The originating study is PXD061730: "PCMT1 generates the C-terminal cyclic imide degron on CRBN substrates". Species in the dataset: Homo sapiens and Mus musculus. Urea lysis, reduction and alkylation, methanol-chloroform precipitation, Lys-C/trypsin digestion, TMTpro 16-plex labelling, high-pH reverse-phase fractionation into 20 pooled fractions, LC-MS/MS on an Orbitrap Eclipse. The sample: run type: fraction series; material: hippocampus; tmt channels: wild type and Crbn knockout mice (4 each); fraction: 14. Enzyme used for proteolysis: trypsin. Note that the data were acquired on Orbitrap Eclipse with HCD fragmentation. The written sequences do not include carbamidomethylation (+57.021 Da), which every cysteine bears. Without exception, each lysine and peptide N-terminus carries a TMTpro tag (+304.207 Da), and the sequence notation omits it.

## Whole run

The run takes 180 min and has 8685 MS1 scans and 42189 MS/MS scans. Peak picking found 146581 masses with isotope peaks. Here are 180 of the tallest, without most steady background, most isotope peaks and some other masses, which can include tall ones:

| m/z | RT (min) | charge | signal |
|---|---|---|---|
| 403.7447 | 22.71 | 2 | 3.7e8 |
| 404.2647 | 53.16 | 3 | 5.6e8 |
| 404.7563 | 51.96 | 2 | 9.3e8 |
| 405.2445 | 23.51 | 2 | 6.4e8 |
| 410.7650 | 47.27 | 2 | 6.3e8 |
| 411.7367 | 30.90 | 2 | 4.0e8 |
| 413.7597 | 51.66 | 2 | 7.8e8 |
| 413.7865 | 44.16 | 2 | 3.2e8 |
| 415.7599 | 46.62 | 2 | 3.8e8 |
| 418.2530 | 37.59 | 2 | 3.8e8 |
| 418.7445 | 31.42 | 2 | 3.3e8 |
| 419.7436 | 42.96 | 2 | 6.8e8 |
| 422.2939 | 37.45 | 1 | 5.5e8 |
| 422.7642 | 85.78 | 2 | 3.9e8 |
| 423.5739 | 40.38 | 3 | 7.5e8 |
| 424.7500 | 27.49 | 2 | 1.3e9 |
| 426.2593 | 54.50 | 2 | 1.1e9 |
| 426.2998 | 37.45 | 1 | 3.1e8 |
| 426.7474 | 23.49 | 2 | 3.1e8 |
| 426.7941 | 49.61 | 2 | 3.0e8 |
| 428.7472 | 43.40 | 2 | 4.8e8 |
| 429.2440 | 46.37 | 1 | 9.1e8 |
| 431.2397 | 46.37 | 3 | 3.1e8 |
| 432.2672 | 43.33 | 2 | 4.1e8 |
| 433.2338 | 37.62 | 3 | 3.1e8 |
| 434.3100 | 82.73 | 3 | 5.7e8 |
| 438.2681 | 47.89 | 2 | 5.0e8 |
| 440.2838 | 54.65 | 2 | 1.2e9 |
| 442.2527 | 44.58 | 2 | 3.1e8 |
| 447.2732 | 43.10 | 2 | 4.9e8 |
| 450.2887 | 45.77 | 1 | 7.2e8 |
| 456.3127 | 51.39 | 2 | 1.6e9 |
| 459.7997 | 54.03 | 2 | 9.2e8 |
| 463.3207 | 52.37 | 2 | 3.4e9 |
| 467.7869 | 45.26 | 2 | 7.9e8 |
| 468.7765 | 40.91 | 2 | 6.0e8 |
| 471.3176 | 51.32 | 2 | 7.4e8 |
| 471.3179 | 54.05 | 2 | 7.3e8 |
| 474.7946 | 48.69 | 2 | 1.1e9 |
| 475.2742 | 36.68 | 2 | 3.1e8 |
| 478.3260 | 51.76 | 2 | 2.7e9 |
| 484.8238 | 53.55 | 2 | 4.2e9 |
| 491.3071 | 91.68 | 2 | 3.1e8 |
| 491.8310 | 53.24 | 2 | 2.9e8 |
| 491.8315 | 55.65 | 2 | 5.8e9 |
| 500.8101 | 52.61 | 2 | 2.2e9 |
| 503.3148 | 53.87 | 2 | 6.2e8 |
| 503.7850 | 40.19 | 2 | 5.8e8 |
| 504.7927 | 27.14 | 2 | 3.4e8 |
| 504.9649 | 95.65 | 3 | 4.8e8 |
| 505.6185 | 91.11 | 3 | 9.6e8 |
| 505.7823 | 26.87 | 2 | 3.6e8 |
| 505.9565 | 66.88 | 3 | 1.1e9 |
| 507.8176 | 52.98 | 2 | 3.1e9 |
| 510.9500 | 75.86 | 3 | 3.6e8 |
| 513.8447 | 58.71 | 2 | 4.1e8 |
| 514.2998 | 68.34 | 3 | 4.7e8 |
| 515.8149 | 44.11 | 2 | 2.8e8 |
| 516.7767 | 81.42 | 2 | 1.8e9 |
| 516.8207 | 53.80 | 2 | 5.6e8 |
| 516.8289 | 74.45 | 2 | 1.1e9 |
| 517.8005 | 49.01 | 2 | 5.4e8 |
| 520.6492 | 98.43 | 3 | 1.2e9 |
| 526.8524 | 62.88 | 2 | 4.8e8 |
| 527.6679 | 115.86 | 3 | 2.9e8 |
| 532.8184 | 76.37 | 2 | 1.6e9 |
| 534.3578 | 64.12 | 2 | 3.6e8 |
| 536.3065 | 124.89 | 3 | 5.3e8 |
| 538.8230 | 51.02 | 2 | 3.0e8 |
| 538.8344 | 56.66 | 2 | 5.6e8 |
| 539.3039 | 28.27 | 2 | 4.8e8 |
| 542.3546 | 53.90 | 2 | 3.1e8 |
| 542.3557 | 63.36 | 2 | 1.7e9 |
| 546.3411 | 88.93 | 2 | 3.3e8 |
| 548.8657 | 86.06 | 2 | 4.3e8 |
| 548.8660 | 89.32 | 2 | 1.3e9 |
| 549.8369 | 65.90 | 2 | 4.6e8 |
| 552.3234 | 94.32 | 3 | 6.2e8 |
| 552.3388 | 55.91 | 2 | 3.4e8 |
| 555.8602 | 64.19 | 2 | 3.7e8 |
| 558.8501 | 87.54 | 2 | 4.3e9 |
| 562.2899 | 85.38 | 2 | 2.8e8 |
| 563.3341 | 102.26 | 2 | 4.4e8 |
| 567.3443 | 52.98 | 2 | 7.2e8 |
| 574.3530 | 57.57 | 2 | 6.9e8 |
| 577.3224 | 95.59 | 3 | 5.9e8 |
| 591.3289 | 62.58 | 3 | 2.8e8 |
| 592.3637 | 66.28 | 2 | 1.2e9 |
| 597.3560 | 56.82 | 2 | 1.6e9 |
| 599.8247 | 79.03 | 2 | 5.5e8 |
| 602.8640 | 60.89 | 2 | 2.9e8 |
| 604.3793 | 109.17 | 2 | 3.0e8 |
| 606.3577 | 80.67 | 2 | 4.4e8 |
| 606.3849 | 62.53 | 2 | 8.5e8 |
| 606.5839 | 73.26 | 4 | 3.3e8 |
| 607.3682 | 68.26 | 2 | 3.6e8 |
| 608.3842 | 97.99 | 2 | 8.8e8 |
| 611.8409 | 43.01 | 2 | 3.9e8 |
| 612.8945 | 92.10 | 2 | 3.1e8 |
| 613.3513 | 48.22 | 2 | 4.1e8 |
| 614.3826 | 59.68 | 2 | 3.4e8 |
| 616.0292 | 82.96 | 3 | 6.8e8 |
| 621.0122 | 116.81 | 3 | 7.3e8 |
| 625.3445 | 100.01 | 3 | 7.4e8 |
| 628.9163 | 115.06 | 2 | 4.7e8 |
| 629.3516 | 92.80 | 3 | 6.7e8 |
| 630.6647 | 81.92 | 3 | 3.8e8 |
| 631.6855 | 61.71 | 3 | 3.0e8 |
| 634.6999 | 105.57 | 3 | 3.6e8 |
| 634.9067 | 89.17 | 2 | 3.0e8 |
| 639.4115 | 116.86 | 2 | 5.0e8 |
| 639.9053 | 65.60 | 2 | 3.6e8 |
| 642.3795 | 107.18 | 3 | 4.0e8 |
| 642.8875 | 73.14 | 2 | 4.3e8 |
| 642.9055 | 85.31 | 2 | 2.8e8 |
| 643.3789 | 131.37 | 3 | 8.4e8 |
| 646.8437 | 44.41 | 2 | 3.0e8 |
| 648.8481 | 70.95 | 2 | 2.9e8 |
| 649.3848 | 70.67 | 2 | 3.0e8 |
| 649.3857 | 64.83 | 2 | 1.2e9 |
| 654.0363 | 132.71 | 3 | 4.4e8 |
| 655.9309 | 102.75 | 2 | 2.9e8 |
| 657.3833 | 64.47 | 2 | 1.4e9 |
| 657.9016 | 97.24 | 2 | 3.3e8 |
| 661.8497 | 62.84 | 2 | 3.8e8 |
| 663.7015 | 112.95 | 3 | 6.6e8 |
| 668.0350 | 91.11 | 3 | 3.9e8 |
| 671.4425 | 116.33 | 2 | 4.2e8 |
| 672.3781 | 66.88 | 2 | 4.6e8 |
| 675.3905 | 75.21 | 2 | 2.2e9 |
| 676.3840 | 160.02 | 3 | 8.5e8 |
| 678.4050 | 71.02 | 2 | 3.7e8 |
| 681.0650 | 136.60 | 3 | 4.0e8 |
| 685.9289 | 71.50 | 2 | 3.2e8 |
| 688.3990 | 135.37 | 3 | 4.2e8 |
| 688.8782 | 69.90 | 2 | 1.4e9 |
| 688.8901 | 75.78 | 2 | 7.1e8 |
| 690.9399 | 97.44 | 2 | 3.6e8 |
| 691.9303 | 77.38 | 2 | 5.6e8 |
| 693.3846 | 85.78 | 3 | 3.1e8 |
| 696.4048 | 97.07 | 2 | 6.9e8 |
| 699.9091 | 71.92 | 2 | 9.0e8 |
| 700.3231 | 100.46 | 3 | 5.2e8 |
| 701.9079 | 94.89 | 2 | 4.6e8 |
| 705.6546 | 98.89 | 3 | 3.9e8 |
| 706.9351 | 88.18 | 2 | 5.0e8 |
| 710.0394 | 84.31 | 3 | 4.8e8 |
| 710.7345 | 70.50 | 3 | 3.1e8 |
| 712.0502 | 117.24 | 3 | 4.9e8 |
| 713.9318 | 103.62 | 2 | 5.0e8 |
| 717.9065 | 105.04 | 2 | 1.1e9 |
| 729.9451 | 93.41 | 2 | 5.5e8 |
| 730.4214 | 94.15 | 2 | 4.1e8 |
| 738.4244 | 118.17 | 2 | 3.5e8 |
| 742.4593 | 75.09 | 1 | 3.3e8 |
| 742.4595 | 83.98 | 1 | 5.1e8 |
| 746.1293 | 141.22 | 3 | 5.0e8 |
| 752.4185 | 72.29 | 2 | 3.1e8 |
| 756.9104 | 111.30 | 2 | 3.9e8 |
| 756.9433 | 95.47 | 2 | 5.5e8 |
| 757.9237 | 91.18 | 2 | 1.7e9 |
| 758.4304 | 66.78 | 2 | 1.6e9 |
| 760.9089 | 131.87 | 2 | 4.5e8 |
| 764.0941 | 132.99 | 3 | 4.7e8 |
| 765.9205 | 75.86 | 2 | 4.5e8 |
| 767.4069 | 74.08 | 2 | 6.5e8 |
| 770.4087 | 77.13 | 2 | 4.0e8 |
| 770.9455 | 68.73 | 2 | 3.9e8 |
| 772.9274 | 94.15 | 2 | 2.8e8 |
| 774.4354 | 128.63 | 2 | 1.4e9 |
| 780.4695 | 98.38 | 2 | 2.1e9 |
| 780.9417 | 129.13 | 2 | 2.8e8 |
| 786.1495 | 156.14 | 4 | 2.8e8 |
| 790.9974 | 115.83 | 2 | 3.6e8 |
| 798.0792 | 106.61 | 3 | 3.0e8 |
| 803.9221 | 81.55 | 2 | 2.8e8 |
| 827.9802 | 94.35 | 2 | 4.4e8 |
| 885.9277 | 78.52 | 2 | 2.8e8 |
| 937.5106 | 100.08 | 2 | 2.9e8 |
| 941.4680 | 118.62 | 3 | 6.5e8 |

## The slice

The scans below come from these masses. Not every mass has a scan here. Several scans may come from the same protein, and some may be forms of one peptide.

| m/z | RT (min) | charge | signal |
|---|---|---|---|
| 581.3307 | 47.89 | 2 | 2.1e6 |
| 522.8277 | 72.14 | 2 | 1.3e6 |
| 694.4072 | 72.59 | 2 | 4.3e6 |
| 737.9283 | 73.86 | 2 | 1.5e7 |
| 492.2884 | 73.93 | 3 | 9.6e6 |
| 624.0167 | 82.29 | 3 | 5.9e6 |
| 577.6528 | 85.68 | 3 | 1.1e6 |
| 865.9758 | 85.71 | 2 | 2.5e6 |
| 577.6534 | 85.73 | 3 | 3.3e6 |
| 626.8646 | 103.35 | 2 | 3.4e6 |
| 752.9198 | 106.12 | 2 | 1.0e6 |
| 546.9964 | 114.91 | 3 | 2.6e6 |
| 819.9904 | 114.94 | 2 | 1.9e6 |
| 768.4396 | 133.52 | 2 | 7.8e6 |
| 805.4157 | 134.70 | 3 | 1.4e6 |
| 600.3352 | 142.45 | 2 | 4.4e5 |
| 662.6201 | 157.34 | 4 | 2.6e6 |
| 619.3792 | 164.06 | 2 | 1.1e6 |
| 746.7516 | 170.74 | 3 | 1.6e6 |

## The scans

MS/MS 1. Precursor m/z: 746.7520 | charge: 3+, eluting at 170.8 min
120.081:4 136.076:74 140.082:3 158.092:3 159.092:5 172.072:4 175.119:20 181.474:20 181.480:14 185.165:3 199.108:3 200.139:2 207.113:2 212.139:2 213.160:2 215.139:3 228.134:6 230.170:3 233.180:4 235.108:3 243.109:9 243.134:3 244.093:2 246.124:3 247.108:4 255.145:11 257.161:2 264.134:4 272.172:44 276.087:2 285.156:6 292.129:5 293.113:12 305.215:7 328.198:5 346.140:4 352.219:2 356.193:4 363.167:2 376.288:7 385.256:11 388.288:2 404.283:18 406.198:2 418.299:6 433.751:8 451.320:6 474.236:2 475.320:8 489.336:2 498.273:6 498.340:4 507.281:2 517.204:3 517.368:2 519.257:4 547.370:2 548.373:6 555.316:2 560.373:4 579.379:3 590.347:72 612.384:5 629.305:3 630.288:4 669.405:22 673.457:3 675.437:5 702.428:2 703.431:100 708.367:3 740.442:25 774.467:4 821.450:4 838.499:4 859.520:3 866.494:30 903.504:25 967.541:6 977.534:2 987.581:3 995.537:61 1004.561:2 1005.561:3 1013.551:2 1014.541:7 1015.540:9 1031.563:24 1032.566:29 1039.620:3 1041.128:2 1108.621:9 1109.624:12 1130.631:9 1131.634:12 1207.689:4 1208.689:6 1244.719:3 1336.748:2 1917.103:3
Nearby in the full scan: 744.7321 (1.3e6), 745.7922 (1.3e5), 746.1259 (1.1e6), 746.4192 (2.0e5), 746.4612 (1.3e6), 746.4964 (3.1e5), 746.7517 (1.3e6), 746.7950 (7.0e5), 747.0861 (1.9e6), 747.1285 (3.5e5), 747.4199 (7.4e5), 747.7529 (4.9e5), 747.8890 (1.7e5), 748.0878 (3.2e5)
ID: VADLYELVQYAGNIIPR
Confidence: almost certain
Matched peaks: 136.076 imm(Y), 158.092 y1-NH3, 172.072 internal GN, 175.119 y1, 185.165 internal LV-CO, 200.139 internal VQ-CO, 207.113 internal YA-CO, 213.160 internal LV, 215.139 internal EL-CO, 228.134 internal VQ, 235.108 internal YA, 243.109 internal AGN, 243.134 internal EL, 255.145 y2-NH3, 264.134 internal QY-CO, 272.172 y2, 285.156 internal GNI, 292.129 internal QY, 293.113 internal YE, 305.215 whole tag, 356.193 internal AGNI, 363.167 internal QYA, 376.288 a1, 385.256 y3, 404.283 b1, 406.198 internal LYE, 475.320 b2, 498.340 y4, 590.347 b3, 612.384 y5, 669.405 y6, 675.437 a4, 703.431 b4, 740.442 y7, 838.499 a5, 866.494 b5, 903.504 y8, 967.541 a6, 977.534 b6-H2O, 995.537 b6, 1014.541 y9-NH3, 1031.563 y9, 1032.566 y9 isotope, 1108.621 b7, 1109.624 b7 isotope, 1130.631 y10, 1131.634 y10 isotope, 1207.689 b8

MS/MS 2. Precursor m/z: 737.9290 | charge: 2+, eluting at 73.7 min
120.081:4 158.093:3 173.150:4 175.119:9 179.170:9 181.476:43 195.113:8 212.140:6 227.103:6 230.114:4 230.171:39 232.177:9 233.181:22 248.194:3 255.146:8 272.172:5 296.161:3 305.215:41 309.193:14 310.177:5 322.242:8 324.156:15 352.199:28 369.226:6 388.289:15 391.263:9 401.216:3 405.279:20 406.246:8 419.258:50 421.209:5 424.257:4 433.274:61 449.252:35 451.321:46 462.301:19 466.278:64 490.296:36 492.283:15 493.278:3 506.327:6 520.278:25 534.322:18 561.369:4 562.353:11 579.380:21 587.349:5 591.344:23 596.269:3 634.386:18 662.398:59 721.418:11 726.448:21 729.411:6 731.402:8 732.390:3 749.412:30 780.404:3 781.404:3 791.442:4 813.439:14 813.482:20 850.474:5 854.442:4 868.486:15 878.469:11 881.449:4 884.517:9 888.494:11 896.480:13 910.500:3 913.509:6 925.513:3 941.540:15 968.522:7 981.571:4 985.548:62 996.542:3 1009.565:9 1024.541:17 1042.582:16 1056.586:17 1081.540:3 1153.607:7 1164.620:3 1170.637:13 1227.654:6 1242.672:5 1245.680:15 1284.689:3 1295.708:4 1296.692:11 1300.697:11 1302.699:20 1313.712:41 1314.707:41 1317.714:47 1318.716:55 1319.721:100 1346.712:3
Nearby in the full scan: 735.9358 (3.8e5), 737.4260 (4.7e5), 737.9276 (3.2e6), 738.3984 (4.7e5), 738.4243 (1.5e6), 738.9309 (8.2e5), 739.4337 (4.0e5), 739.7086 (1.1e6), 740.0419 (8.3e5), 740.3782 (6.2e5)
ID: QTGASFQK
Confidence: almost certain
Matched peaks: 120.081 imm(F), 230.114 internal TGA, 305.215 whole tag, 405.279 a1, 433.274 b1, 451.321 y1, 506.327 a2, 534.322 b2, 561.369 y2-H2O, 562.353 y2-NH3, 579.380 y2, 591.344 b3, 721.418 a5, 726.448 y3, 729.411 parent-NH3++, 731.402 b5-H2O, 732.390 b5-NH3, 749.412 b5, 813.482 y4, 868.486 a6, 878.469 b6-H2O, 884.517 y5, 896.480 b6, 941.540 y6, 996.542 a7, 1024.541 b7, 1042.582 y7

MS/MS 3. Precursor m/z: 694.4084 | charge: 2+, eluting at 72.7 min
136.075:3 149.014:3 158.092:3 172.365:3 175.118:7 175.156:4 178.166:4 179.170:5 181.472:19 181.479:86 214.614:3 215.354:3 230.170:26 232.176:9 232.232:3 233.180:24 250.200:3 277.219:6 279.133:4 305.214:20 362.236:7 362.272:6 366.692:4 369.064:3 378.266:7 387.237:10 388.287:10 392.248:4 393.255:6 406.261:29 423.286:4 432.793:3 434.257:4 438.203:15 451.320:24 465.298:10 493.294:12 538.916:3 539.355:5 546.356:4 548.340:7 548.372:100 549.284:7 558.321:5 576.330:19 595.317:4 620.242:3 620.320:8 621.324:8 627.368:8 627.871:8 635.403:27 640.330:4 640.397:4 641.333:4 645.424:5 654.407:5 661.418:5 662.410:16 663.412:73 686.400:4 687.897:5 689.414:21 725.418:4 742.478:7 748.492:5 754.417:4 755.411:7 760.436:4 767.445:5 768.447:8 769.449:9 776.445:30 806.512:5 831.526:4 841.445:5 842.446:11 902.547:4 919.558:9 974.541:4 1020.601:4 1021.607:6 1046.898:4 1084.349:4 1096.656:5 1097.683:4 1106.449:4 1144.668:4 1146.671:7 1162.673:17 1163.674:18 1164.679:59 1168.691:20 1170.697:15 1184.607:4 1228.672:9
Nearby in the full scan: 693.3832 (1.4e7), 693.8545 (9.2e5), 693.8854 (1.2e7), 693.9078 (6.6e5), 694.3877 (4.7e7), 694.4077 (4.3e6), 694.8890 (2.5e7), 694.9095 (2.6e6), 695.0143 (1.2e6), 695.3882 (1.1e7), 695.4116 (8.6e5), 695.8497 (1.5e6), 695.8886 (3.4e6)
ID: TSM(+15.99)LSPK
Confidence: more likely than not
Matched peaks: 305.214 whole tag, 378.266 a1, 406.261 b1, 451.320 y1, 465.298 a2, 493.294 b2, 548.372 y2, 576.330 b3-CH4SO, 635.403 y3, 640.330 b3, 662.410 parent-CH4SO++, 689.414 b4-CH4SO, 748.492 y4, 776.445 b5-CH4SO, 831.526 y5-CH4SO

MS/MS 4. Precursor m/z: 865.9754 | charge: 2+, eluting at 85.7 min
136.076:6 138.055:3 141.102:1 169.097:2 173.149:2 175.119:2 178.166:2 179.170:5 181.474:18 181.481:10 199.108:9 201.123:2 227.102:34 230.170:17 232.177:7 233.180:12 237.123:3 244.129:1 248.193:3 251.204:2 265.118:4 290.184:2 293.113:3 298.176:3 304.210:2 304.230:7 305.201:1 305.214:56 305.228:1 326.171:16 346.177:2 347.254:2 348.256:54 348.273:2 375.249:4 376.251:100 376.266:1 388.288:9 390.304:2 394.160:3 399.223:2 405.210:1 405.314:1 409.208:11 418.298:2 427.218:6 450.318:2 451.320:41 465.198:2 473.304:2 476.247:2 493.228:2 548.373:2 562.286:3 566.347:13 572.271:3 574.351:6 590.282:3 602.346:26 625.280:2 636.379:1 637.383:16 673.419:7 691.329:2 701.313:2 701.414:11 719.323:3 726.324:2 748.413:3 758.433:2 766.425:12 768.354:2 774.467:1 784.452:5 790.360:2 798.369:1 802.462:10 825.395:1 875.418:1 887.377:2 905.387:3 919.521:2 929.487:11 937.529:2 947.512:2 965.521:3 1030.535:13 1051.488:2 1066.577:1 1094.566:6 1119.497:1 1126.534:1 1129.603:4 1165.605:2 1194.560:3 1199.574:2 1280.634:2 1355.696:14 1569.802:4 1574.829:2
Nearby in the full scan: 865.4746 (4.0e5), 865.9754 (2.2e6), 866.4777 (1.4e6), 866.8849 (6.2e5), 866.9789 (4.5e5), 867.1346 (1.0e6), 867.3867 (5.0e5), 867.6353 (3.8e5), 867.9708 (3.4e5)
ID: APEVTYEADK
Confidence: almost certain
Matched peaks: 136.076 imm(Y), 199.108 internal PE-CO, 201.123 internal VT, 227.102 internal PE, 237.123 internal TY-CO, 265.118 internal TY, 293.113 internal YE, 305.214 whole tag, 326.171 internal PEV, 348.256 a1, 376.251 b1, 394.160 internal TYE, 427.218 internal PEVT, 451.320 y1, 465.198 internal TYEA, 473.304 b2, 493.228 internal EVTY, 566.347 y2, 574.351 a3, 590.282 internal PEVTY, 602.346 b3, 637.383 y3, 673.419 a4, 701.414 b4, 719.323 internal PEVTYE, 748.413 y4-H2O, 766.425 y4, 774.467 a5, 784.452 b5-H2O, 802.462 b5, 929.487 y5, 937.529 a6, 947.512 b6-H2O, 965.521 b6, 1030.535 y6, 1066.577 a7, 1094.566 b7, 1129.603 y7, 1165.605 b8, 1280.634 b9, 1355.696 y9

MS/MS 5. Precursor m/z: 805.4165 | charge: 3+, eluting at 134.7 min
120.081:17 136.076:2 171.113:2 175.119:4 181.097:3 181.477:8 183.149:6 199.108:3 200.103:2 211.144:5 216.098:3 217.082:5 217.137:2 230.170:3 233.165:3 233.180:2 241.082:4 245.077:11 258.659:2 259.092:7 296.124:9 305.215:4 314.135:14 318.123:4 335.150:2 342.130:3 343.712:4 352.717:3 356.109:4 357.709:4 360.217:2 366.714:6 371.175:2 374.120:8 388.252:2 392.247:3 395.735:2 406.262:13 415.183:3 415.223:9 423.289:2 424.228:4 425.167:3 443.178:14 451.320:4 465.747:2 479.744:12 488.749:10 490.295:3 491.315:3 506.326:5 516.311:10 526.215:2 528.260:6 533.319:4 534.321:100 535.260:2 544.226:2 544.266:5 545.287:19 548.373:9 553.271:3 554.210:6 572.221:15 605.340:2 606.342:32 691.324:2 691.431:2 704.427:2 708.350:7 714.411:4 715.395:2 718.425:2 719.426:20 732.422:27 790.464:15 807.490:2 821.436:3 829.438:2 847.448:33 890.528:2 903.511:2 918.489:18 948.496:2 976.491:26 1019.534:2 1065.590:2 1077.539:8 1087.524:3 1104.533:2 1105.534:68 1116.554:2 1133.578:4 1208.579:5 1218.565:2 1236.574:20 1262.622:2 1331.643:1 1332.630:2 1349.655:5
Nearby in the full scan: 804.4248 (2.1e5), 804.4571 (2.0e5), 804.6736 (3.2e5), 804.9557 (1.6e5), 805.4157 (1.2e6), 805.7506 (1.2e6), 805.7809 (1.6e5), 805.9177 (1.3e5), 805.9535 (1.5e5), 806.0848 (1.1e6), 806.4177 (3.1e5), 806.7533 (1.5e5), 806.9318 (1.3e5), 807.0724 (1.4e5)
ID: SVDLAQFSENTPLYPICR
Confidence: almost certain
Matched peaks: 120.081 imm(F), 136.076 imm(Y), 175.119 y1, 305.215 whole tag, 318.123 y2-NH3, 335.150 y2, 371.175 internal PIC, 392.247 b1, 491.315 b2, 528.260 y4-NH3, 545.287 y4, 606.342 b3, 691.324 y5-NH3, 691.431 a4, 708.350 y5, 719.426 b4, 790.464 b5, 821.436 y6, 918.489 y7, 1019.534 y8, 1065.590 b7, 1116.554 y9-NH3, 1133.578 y9, 1262.622 y10, 1331.643 y11-H2O, 1332.630 y11-NH3, 1349.655 y11

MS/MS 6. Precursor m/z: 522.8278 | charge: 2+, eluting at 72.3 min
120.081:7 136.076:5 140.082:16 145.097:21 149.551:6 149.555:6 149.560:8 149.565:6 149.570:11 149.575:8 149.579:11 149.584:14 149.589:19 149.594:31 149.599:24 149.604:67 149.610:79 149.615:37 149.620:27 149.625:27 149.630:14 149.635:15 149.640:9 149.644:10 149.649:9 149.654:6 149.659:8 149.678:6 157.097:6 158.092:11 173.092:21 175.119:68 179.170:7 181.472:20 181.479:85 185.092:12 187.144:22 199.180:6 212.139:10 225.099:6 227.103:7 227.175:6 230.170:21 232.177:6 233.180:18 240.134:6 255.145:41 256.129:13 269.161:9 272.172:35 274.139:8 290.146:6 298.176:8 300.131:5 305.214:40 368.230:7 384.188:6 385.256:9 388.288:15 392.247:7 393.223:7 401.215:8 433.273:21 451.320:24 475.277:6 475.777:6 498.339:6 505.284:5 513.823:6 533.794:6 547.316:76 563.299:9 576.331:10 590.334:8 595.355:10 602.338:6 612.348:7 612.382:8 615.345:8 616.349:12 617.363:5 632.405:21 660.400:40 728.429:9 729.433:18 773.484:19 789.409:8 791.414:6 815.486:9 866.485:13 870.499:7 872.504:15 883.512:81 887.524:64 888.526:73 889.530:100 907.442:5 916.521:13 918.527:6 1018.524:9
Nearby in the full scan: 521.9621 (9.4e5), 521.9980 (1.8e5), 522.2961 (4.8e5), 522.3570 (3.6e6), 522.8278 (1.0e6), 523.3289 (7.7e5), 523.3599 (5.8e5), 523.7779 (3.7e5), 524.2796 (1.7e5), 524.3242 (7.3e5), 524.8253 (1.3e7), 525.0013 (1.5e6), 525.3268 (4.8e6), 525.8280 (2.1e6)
Compared with scan 1, this peptide measures about 1193.59 Da lighter. Recurring here: scan 1's y1, y2, y3, y4 and y5.
ID: AGNIIPR
Confidence: highly likely
Matched peaks: 158.092 y1-NH3, 175.119 y1, 255.145 y2-NH3, 272.172 y2, 305.214 whole tag, 368.230 y3-NH3, 385.256 y3, 433.273 b2, 498.339 y4, 513.823 parent-H2O++, 547.316 b3, 595.355 y5-NH3, 612.382 y5, 632.405 a4, 660.400 b4, 773.484 b5

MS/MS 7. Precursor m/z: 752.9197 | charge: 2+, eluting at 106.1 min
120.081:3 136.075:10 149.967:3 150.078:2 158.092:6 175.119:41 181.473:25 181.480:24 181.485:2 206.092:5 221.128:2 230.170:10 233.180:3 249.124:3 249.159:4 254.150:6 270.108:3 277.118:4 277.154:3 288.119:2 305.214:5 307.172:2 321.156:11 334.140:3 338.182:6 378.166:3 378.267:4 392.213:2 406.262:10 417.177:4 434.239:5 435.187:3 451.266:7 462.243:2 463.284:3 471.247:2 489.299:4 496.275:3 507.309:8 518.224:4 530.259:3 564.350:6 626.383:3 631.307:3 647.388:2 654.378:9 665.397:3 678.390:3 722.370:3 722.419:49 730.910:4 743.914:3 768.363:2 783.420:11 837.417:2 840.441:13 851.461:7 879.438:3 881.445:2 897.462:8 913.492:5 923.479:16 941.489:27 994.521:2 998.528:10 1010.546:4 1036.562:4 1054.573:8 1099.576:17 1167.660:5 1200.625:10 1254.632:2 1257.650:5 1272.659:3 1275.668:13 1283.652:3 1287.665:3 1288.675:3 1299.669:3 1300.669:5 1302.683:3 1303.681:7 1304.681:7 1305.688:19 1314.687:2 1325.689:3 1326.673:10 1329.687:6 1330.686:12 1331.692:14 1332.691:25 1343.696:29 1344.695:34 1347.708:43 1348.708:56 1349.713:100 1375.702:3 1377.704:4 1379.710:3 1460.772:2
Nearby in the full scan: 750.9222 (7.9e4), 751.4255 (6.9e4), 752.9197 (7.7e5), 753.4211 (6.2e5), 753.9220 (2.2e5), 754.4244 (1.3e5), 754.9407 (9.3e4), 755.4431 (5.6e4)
ID: TTFEGTILYR
Confidence: almost certain
Matched peaks: 120.081 imm(F), 136.075 imm(Y), 158.092 y1-NH3, 175.119 y1, 270.108 internal EGT-H2O, 288.119 internal EGT, 305.214 whole tag, 321.156 y2-NH3, 334.140 internal FEG, 338.182 y2, 378.166 internal TFE, 378.267 a1, 406.262 b1, 434.239 y3-NH3, 435.187 internal TFEG, 451.266 y3, 489.299 b2-H2O, 507.309 b2, 564.350 y4, 626.383 a3, 647.388 y5-H2O, 654.378 b3, 665.397 y5, 722.419 y6, 743.914 parent-H2O++, 783.420 b4, 840.441 b5, 851.461 y7, 913.492 a6, 923.479 b6-H2O, 941.489 b6, 998.528 y8, 1036.562 b7-H2O, 1054.573 b7, 1099.576 y9, 1167.660 b8

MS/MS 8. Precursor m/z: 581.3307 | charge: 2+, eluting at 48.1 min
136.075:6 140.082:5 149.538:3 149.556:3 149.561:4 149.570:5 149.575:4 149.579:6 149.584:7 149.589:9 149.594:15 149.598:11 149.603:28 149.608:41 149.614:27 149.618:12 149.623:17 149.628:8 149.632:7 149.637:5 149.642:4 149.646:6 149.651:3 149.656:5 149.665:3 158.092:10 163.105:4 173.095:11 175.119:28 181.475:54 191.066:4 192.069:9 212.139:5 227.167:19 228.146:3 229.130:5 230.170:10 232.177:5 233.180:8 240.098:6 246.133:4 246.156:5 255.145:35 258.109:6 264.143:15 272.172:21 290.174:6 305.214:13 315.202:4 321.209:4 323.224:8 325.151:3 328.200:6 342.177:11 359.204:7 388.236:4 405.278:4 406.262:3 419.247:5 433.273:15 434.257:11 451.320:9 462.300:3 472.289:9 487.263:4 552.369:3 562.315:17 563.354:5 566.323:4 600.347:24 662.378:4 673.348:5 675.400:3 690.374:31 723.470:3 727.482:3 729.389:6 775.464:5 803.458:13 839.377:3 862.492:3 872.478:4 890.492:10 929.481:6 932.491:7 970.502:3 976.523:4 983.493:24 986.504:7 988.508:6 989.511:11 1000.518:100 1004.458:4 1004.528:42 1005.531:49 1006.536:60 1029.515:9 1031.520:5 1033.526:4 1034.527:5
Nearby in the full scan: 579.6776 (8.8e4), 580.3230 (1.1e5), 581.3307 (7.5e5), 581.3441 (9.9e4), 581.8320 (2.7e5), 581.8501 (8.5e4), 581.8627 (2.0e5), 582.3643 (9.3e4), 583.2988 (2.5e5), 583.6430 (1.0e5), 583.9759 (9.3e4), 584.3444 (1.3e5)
ID: QEQLSPR
Confidence: almost certain
Matched peaks: 158.092 y1-NH3, 175.119 y1, 255.145 y2-NH3, 272.172 y2, 305.214 whole tag, 342.177 y3-NH3, 359.204 y3, 405.278 a1, 433.273 b1, 472.289 y4, 562.315 b2, 600.347 y5, 662.378 a3, 673.348 b3-NH3, 690.374 b3, 729.389 y6, 775.464 a4, 803.458 b4, 862.492 a5, 872.478 b5-H2O, 890.492 b5

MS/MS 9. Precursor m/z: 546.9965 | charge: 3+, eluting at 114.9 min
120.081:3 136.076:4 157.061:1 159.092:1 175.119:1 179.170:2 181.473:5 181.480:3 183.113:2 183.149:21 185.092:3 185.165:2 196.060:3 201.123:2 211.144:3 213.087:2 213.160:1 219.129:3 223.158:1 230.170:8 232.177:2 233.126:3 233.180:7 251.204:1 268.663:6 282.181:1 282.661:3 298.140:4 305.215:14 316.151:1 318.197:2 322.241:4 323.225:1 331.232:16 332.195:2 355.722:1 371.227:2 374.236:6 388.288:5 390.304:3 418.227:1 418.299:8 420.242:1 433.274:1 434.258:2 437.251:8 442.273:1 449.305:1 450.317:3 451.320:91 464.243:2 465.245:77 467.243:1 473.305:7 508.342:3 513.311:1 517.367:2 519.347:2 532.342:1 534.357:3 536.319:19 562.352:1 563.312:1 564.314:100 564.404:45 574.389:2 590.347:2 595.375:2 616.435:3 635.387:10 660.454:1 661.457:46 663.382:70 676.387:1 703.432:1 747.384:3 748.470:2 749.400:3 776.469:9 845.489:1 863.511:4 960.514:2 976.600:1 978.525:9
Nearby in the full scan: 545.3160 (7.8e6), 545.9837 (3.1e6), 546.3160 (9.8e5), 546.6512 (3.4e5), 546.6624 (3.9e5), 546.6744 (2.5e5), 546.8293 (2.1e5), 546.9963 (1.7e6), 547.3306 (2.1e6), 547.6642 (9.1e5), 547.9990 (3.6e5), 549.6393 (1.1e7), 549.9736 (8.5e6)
ID: CVVLSDPLK
Confidence: almost certain
Matched peaks: 183.113 internal LS-H2O, 183.149 internal PL-CO, 185.092 internal DP-CO, 185.165 internal VL-CO, 201.123 internal LS, 211.144 internal PL, 213.087 internal DP, 213.160 internal VL, 298.140 internal LSD-H2O, 305.215 whole tag, 316.151 internal LSD, 331.232 y3++, 437.251 a1, 451.320 y1, 465.245 b1, 536.319 a2, 564.314 b2, 564.404 y2, 635.387 a3, 661.457 y3, 663.382 b3, 748.470 a4, 776.469 b4, 845.489 b5-H2O, 960.514 b6-H2O, 976.600 y6, 978.525 b6

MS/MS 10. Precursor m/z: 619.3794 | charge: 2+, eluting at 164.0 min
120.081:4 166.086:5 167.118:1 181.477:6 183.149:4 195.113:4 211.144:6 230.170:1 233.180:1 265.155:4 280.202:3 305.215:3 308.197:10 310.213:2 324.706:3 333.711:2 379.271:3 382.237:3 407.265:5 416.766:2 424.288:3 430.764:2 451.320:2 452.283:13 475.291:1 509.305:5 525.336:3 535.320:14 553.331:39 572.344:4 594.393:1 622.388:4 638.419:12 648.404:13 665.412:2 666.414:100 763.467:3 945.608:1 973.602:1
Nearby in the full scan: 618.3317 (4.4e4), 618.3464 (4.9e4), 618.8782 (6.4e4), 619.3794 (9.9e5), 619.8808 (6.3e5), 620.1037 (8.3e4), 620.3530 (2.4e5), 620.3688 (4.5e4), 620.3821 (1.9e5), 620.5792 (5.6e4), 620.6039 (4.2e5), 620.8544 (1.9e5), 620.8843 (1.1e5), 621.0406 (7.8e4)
ID: FTLPPLVF
Confidence: almost certain
Matched peaks: 120.081 imm(F), 166.086 y1, 167.118 internal PP-CO, 183.149 internal LP-CO, 195.113 internal PP, 211.144 internal LP, 265.155 y2, 305.215 whole tag, 308.197 internal LPP, 310.213 internal PLV, 407.265 internal PPLV, 424.288 a1, 452.283 b1, 475.291 y4, 525.336 a2, 535.320 b2-H2O, 553.331 b2, 572.344 y5, 638.419 a3, 648.404 b3-H2O, 666.414 b3, 763.467 b4, 945.608 a6, 973.602 b6

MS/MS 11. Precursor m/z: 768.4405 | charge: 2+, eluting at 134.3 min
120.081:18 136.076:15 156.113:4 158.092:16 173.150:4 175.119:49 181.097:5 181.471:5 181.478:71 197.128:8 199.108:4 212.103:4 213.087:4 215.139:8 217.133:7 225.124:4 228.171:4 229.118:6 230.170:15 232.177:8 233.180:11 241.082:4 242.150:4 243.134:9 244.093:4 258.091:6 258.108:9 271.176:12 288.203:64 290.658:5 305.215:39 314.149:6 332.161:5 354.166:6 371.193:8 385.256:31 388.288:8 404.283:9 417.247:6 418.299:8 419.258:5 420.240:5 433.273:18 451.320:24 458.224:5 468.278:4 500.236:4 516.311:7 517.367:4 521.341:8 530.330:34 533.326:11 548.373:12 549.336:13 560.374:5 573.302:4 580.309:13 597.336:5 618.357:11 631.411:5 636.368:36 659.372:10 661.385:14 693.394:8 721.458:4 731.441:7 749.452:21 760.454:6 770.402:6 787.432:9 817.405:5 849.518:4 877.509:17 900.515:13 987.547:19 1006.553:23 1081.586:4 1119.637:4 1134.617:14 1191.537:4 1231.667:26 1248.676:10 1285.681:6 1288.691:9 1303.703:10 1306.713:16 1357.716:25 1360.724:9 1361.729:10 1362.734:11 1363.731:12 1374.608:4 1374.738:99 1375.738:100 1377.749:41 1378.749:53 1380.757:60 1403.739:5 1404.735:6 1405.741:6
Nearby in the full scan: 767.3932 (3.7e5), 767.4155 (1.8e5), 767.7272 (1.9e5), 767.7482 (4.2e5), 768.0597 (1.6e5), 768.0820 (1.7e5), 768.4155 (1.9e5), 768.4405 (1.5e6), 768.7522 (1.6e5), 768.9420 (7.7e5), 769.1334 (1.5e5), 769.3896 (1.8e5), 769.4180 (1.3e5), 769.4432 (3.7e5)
ID: PFSIQELELR
Confidence: almost certain
Matched peaks: 120.081 imm(F), 158.092 y1-NH3, 175.119 y1, 271.176 y2-NH3, 288.203 y2, 305.215 whole tag, 371.193 internal IQE, 417.247 y3, 458.224 internal SIQE, 500.236 internal QELE, 521.341 a2, 530.330 y4, 549.336 b2, 618.357 b3-H2O, 636.368 b3, 659.372 y5, 721.458 a4, 731.441 b4-H2O, 749.452 b4, 770.402 y6-NH3, 787.432 y6, 849.518 a5, 877.509 b5, 900.515 y7, 987.547 y8, 1006.553 b6, 1119.637 b7, 1134.617 y9, 1248.676 b8

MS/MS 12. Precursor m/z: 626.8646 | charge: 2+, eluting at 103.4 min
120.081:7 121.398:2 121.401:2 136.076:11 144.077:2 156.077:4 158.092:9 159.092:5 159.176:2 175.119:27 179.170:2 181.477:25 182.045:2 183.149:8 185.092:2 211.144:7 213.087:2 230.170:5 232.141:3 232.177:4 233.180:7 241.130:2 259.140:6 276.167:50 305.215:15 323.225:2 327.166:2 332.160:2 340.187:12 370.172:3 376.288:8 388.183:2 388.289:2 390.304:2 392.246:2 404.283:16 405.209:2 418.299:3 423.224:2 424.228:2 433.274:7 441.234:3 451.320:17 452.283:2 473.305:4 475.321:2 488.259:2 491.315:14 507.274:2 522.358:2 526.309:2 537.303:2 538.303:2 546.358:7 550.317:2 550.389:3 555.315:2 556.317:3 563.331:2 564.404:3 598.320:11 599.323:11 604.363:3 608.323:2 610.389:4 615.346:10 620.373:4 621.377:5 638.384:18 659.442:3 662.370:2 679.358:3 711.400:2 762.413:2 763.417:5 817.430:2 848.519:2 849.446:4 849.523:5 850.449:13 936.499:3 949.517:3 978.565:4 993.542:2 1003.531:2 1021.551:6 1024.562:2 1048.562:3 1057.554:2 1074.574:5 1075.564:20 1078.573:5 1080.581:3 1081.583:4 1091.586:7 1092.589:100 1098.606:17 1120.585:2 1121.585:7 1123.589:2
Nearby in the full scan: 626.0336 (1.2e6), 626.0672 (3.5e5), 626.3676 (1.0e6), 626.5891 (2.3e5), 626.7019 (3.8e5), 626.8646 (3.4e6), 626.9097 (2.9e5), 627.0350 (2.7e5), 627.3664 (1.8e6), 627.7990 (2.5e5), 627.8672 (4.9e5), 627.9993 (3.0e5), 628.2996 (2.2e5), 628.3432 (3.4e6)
ID: VSFPLETR
Confidence: more likely than not
Matched peaks: 120.081 imm(F), 158.092 y1-NH3, 175.119 y1, 259.140 y2-NH3, 276.167 y2, 305.215 whole tag, 332.160 internal SFP, 340.187 internal PLE, 376.288 a1, 388.183 y3-NH3, 404.283 b1, 405.209 y3, 441.234 internal PLET, 473.305 b2-H2O, 491.315 b2, 598.320 y5-NH3, 610.389 a3, 615.346 y5, 620.373 b3-H2O, 638.384 b3, 762.413 y6, 848.519 b5, 849.446 y7

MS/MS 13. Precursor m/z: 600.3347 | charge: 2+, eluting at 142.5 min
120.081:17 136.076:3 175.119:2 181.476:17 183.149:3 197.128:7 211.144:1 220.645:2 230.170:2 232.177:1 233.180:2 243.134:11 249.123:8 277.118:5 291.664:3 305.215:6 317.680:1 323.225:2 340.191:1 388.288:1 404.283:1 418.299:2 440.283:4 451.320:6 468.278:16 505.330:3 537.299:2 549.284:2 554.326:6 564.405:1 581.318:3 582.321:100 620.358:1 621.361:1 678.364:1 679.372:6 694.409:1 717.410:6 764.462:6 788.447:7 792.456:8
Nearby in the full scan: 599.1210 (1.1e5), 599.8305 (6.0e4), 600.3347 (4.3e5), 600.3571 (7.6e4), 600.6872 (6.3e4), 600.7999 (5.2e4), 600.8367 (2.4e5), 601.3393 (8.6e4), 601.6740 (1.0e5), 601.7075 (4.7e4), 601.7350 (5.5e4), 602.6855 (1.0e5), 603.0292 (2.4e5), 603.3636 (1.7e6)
ID: YNPLFEL
Confidence: more likely than not
Matched peaks: 120.081 imm(F), 136.076 imm(Y), 183.149 internal PL-CO, 211.144 internal PL, 243.134 y2-H2O, 249.123 internal FE-CO, 277.118 internal FE, 305.215 whole tag, 440.283 a1, 468.278 b1, 554.326 a2, 582.321 b2, 679.372 b3, 764.462 a4, 792.456 b4

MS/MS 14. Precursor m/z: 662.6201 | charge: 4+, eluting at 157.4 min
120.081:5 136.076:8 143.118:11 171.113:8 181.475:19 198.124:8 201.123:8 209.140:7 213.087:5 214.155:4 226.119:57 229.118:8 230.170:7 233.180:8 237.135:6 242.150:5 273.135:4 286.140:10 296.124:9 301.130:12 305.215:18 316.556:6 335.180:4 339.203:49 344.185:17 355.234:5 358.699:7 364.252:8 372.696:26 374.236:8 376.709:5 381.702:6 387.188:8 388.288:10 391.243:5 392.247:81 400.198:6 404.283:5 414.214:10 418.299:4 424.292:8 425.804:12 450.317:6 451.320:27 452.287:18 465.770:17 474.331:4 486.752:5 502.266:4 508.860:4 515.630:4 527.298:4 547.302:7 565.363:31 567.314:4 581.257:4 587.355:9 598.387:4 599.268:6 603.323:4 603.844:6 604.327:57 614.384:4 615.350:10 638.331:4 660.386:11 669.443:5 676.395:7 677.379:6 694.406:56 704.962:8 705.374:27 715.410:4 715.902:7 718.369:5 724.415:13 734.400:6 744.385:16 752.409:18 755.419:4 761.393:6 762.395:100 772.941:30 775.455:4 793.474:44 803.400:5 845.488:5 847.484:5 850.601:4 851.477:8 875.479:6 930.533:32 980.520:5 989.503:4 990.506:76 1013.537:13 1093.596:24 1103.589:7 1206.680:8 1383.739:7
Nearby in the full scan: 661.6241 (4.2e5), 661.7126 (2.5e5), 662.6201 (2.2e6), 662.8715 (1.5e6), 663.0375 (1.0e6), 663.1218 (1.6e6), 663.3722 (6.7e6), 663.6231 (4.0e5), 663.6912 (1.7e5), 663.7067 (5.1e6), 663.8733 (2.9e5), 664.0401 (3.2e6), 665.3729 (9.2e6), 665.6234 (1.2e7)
ID: SPDTGLDLPQLLYHVENK
Confidence: almost certain
Matched peaks: 136.076 imm(Y), 143.118 internal GL-CO, 171.113 internal GL, 198.124 internal PQ-CO, 201.123 internal LD-CO, 209.140 internal HV-CO, 213.087 internal PD, 214.155 internal QL-CO, 226.119 internal PQ, 229.118 internal LD, 237.135 internal HV, 242.150 internal QL, 273.135 internal YH-CO, 286.140 internal GLD, 301.130 internal YH, 305.215 whole tag, 339.203 internal LPQ, 355.234 internal QLL, 364.252 a1, 387.188 internal DTGL, 392.247 b1, 400.198 internal YHV, 414.214 internal LYH, 451.320 y1, 452.287 internal LPQL, 465.770 y5++, 515.630 y10+++, 527.298 internal LLYH, 547.302 y6++, 565.363 y2, 599.268 internal PDTGLD, 603.844 y7++, 604.327 b3, 615.350 internal PQLLY, 660.386 y8++, 676.395 y3-H2O, 677.379 y3-NH3, 694.406 y3, 705.374 b4, 715.410 y9-H2O++, 715.902 y9-NH3++, 724.415 y9++, 734.400 a5, 744.385 b5-H2O, 752.409 internal PQLLYH, 762.395 b5, 772.941 y10++, 793.474 y4, 847.484 a6, 875.479 b6, 930.533 y5, 990.506 b7, 1093.596 y6, 1103.589 b8, 1206.680 y7

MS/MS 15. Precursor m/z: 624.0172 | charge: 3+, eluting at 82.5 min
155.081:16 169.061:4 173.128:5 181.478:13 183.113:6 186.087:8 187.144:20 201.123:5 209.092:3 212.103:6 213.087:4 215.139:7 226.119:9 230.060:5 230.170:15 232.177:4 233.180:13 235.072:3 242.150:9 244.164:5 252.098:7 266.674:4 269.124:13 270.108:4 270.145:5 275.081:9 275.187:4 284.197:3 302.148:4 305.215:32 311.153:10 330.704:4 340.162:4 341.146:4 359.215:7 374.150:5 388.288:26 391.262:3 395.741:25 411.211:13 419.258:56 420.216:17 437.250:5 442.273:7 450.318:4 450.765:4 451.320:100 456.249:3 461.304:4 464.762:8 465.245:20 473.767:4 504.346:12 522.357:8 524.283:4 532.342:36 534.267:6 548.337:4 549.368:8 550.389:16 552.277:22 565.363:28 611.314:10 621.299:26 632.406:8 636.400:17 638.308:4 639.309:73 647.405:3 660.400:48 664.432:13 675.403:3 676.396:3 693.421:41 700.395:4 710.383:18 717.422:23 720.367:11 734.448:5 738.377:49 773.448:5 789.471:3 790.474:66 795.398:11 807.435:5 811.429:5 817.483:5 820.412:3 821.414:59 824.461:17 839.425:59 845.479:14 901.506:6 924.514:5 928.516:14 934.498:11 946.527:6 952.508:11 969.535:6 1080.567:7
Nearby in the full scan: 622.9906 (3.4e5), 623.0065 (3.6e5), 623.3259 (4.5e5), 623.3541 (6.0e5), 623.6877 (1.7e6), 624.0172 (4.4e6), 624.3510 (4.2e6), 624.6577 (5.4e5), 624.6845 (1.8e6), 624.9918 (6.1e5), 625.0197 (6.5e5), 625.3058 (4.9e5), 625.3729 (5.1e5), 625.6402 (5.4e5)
ID: CSSVTLQPGANK
Confidence: almost certain
Matched peaks: 155.081 internal PG, 173.128 internal VT-CO, 183.113 internal VT-H2O, 186.087 internal AN, 187.144 internal TL-CO, 201.123 internal VT, 215.139 internal TL, 226.119 internal QP, 242.150 internal LQ, 305.215 whole tag, 340.162 internal PGAN, 395.741 y5++, 437.250 a1, 451.320 y1, 465.245 b1, 524.283 a2, 534.267 b2-H2O, 548.337 y2-NH3, 552.277 b2, 565.363 y2, 611.314 a3, 621.299 b3-H2O, 636.400 y3, 639.309 b3, 676.396 y4-NH3, 693.421 y4, 710.383 a4, 720.367 b4-H2O, 738.377 b4, 773.448 y5-NH3, 790.474 y5, 811.429 a5, 821.414 b5-H2O, 839.425 b5, 901.506 y6-NH3, 924.514 a6, 934.498 b6-H2O, 952.508 b6, 1080.567 b7

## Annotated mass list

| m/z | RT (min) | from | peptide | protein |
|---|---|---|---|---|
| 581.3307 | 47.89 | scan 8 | QEQLSPR | NCOR2 |
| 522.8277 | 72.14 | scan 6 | AGNIIPR | Vps35 |
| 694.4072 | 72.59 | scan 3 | TSM(+15.99)LSPK (uncertain) | Vps35, if the peptide is right |
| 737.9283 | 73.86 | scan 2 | QTGASFQK | Scamp3 |
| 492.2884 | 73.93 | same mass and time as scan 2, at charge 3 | QTGASFQK | Scamp3 |
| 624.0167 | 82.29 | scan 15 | CSSVTLQPGANK | Trappc10 |
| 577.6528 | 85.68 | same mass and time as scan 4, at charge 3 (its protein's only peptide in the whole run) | APEVTYEADK | Mrpl38 (rests on one peptide) |
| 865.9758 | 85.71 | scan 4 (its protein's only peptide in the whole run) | APEVTYEADK | Mrpl38 (rests on one peptide) |
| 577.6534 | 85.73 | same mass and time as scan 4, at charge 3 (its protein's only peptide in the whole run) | APEVTYEADK | Mrpl38 (rests on one peptide) |
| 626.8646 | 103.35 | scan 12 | VSFPLETR (uncertain) | Bltp3a, if the peptide is right |
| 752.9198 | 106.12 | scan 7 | TTFEGTILYR | Sh3kbp1 |
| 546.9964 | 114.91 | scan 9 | CVVLSDPLK | Trappc10 |
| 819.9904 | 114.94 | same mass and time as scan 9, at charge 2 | CVVLSDPLK | Trappc10 |
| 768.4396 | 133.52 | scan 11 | PFSIQELELR | NCOR2 |
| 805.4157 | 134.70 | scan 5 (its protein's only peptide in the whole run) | SVDLAQFSENTPLYPICR | Lin37 (rests on one peptide) |
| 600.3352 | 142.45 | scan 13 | YNPLFEL (uncertain) | Bltp3a, if the peptide is right |
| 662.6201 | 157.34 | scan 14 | SPDTGLDLPQLLYHVENK | Inpp1 |
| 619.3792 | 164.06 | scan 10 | FTLPPLVF | Vps35 |
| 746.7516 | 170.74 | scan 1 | VADLYELVQYAGNIIPR | Vps35 |

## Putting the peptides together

- Scans 1, 6 and 10: 3 peptides of Vacuolar protein sorting-associated protein 35 (Vps35, Q9EQH3). These scans cover residues 91-107 and 527-534 of its 796 residues. Scan 3 may belong here too.
- Scans 8 and 11: 2 peptides of Nuclear receptor corepressor 2 (NCOR2, Q9Y618, Homo sapiens). These scans cover residues 1169-1175 and 2027-2036 of its 2514 residues.
- Scans 9 and 15: 2 peptides of Trafficking protein particle complex subunit 10 (Trappc10, Q3TLI0). These scans cover residues 162-170 and 728-739 of its 1258 residues.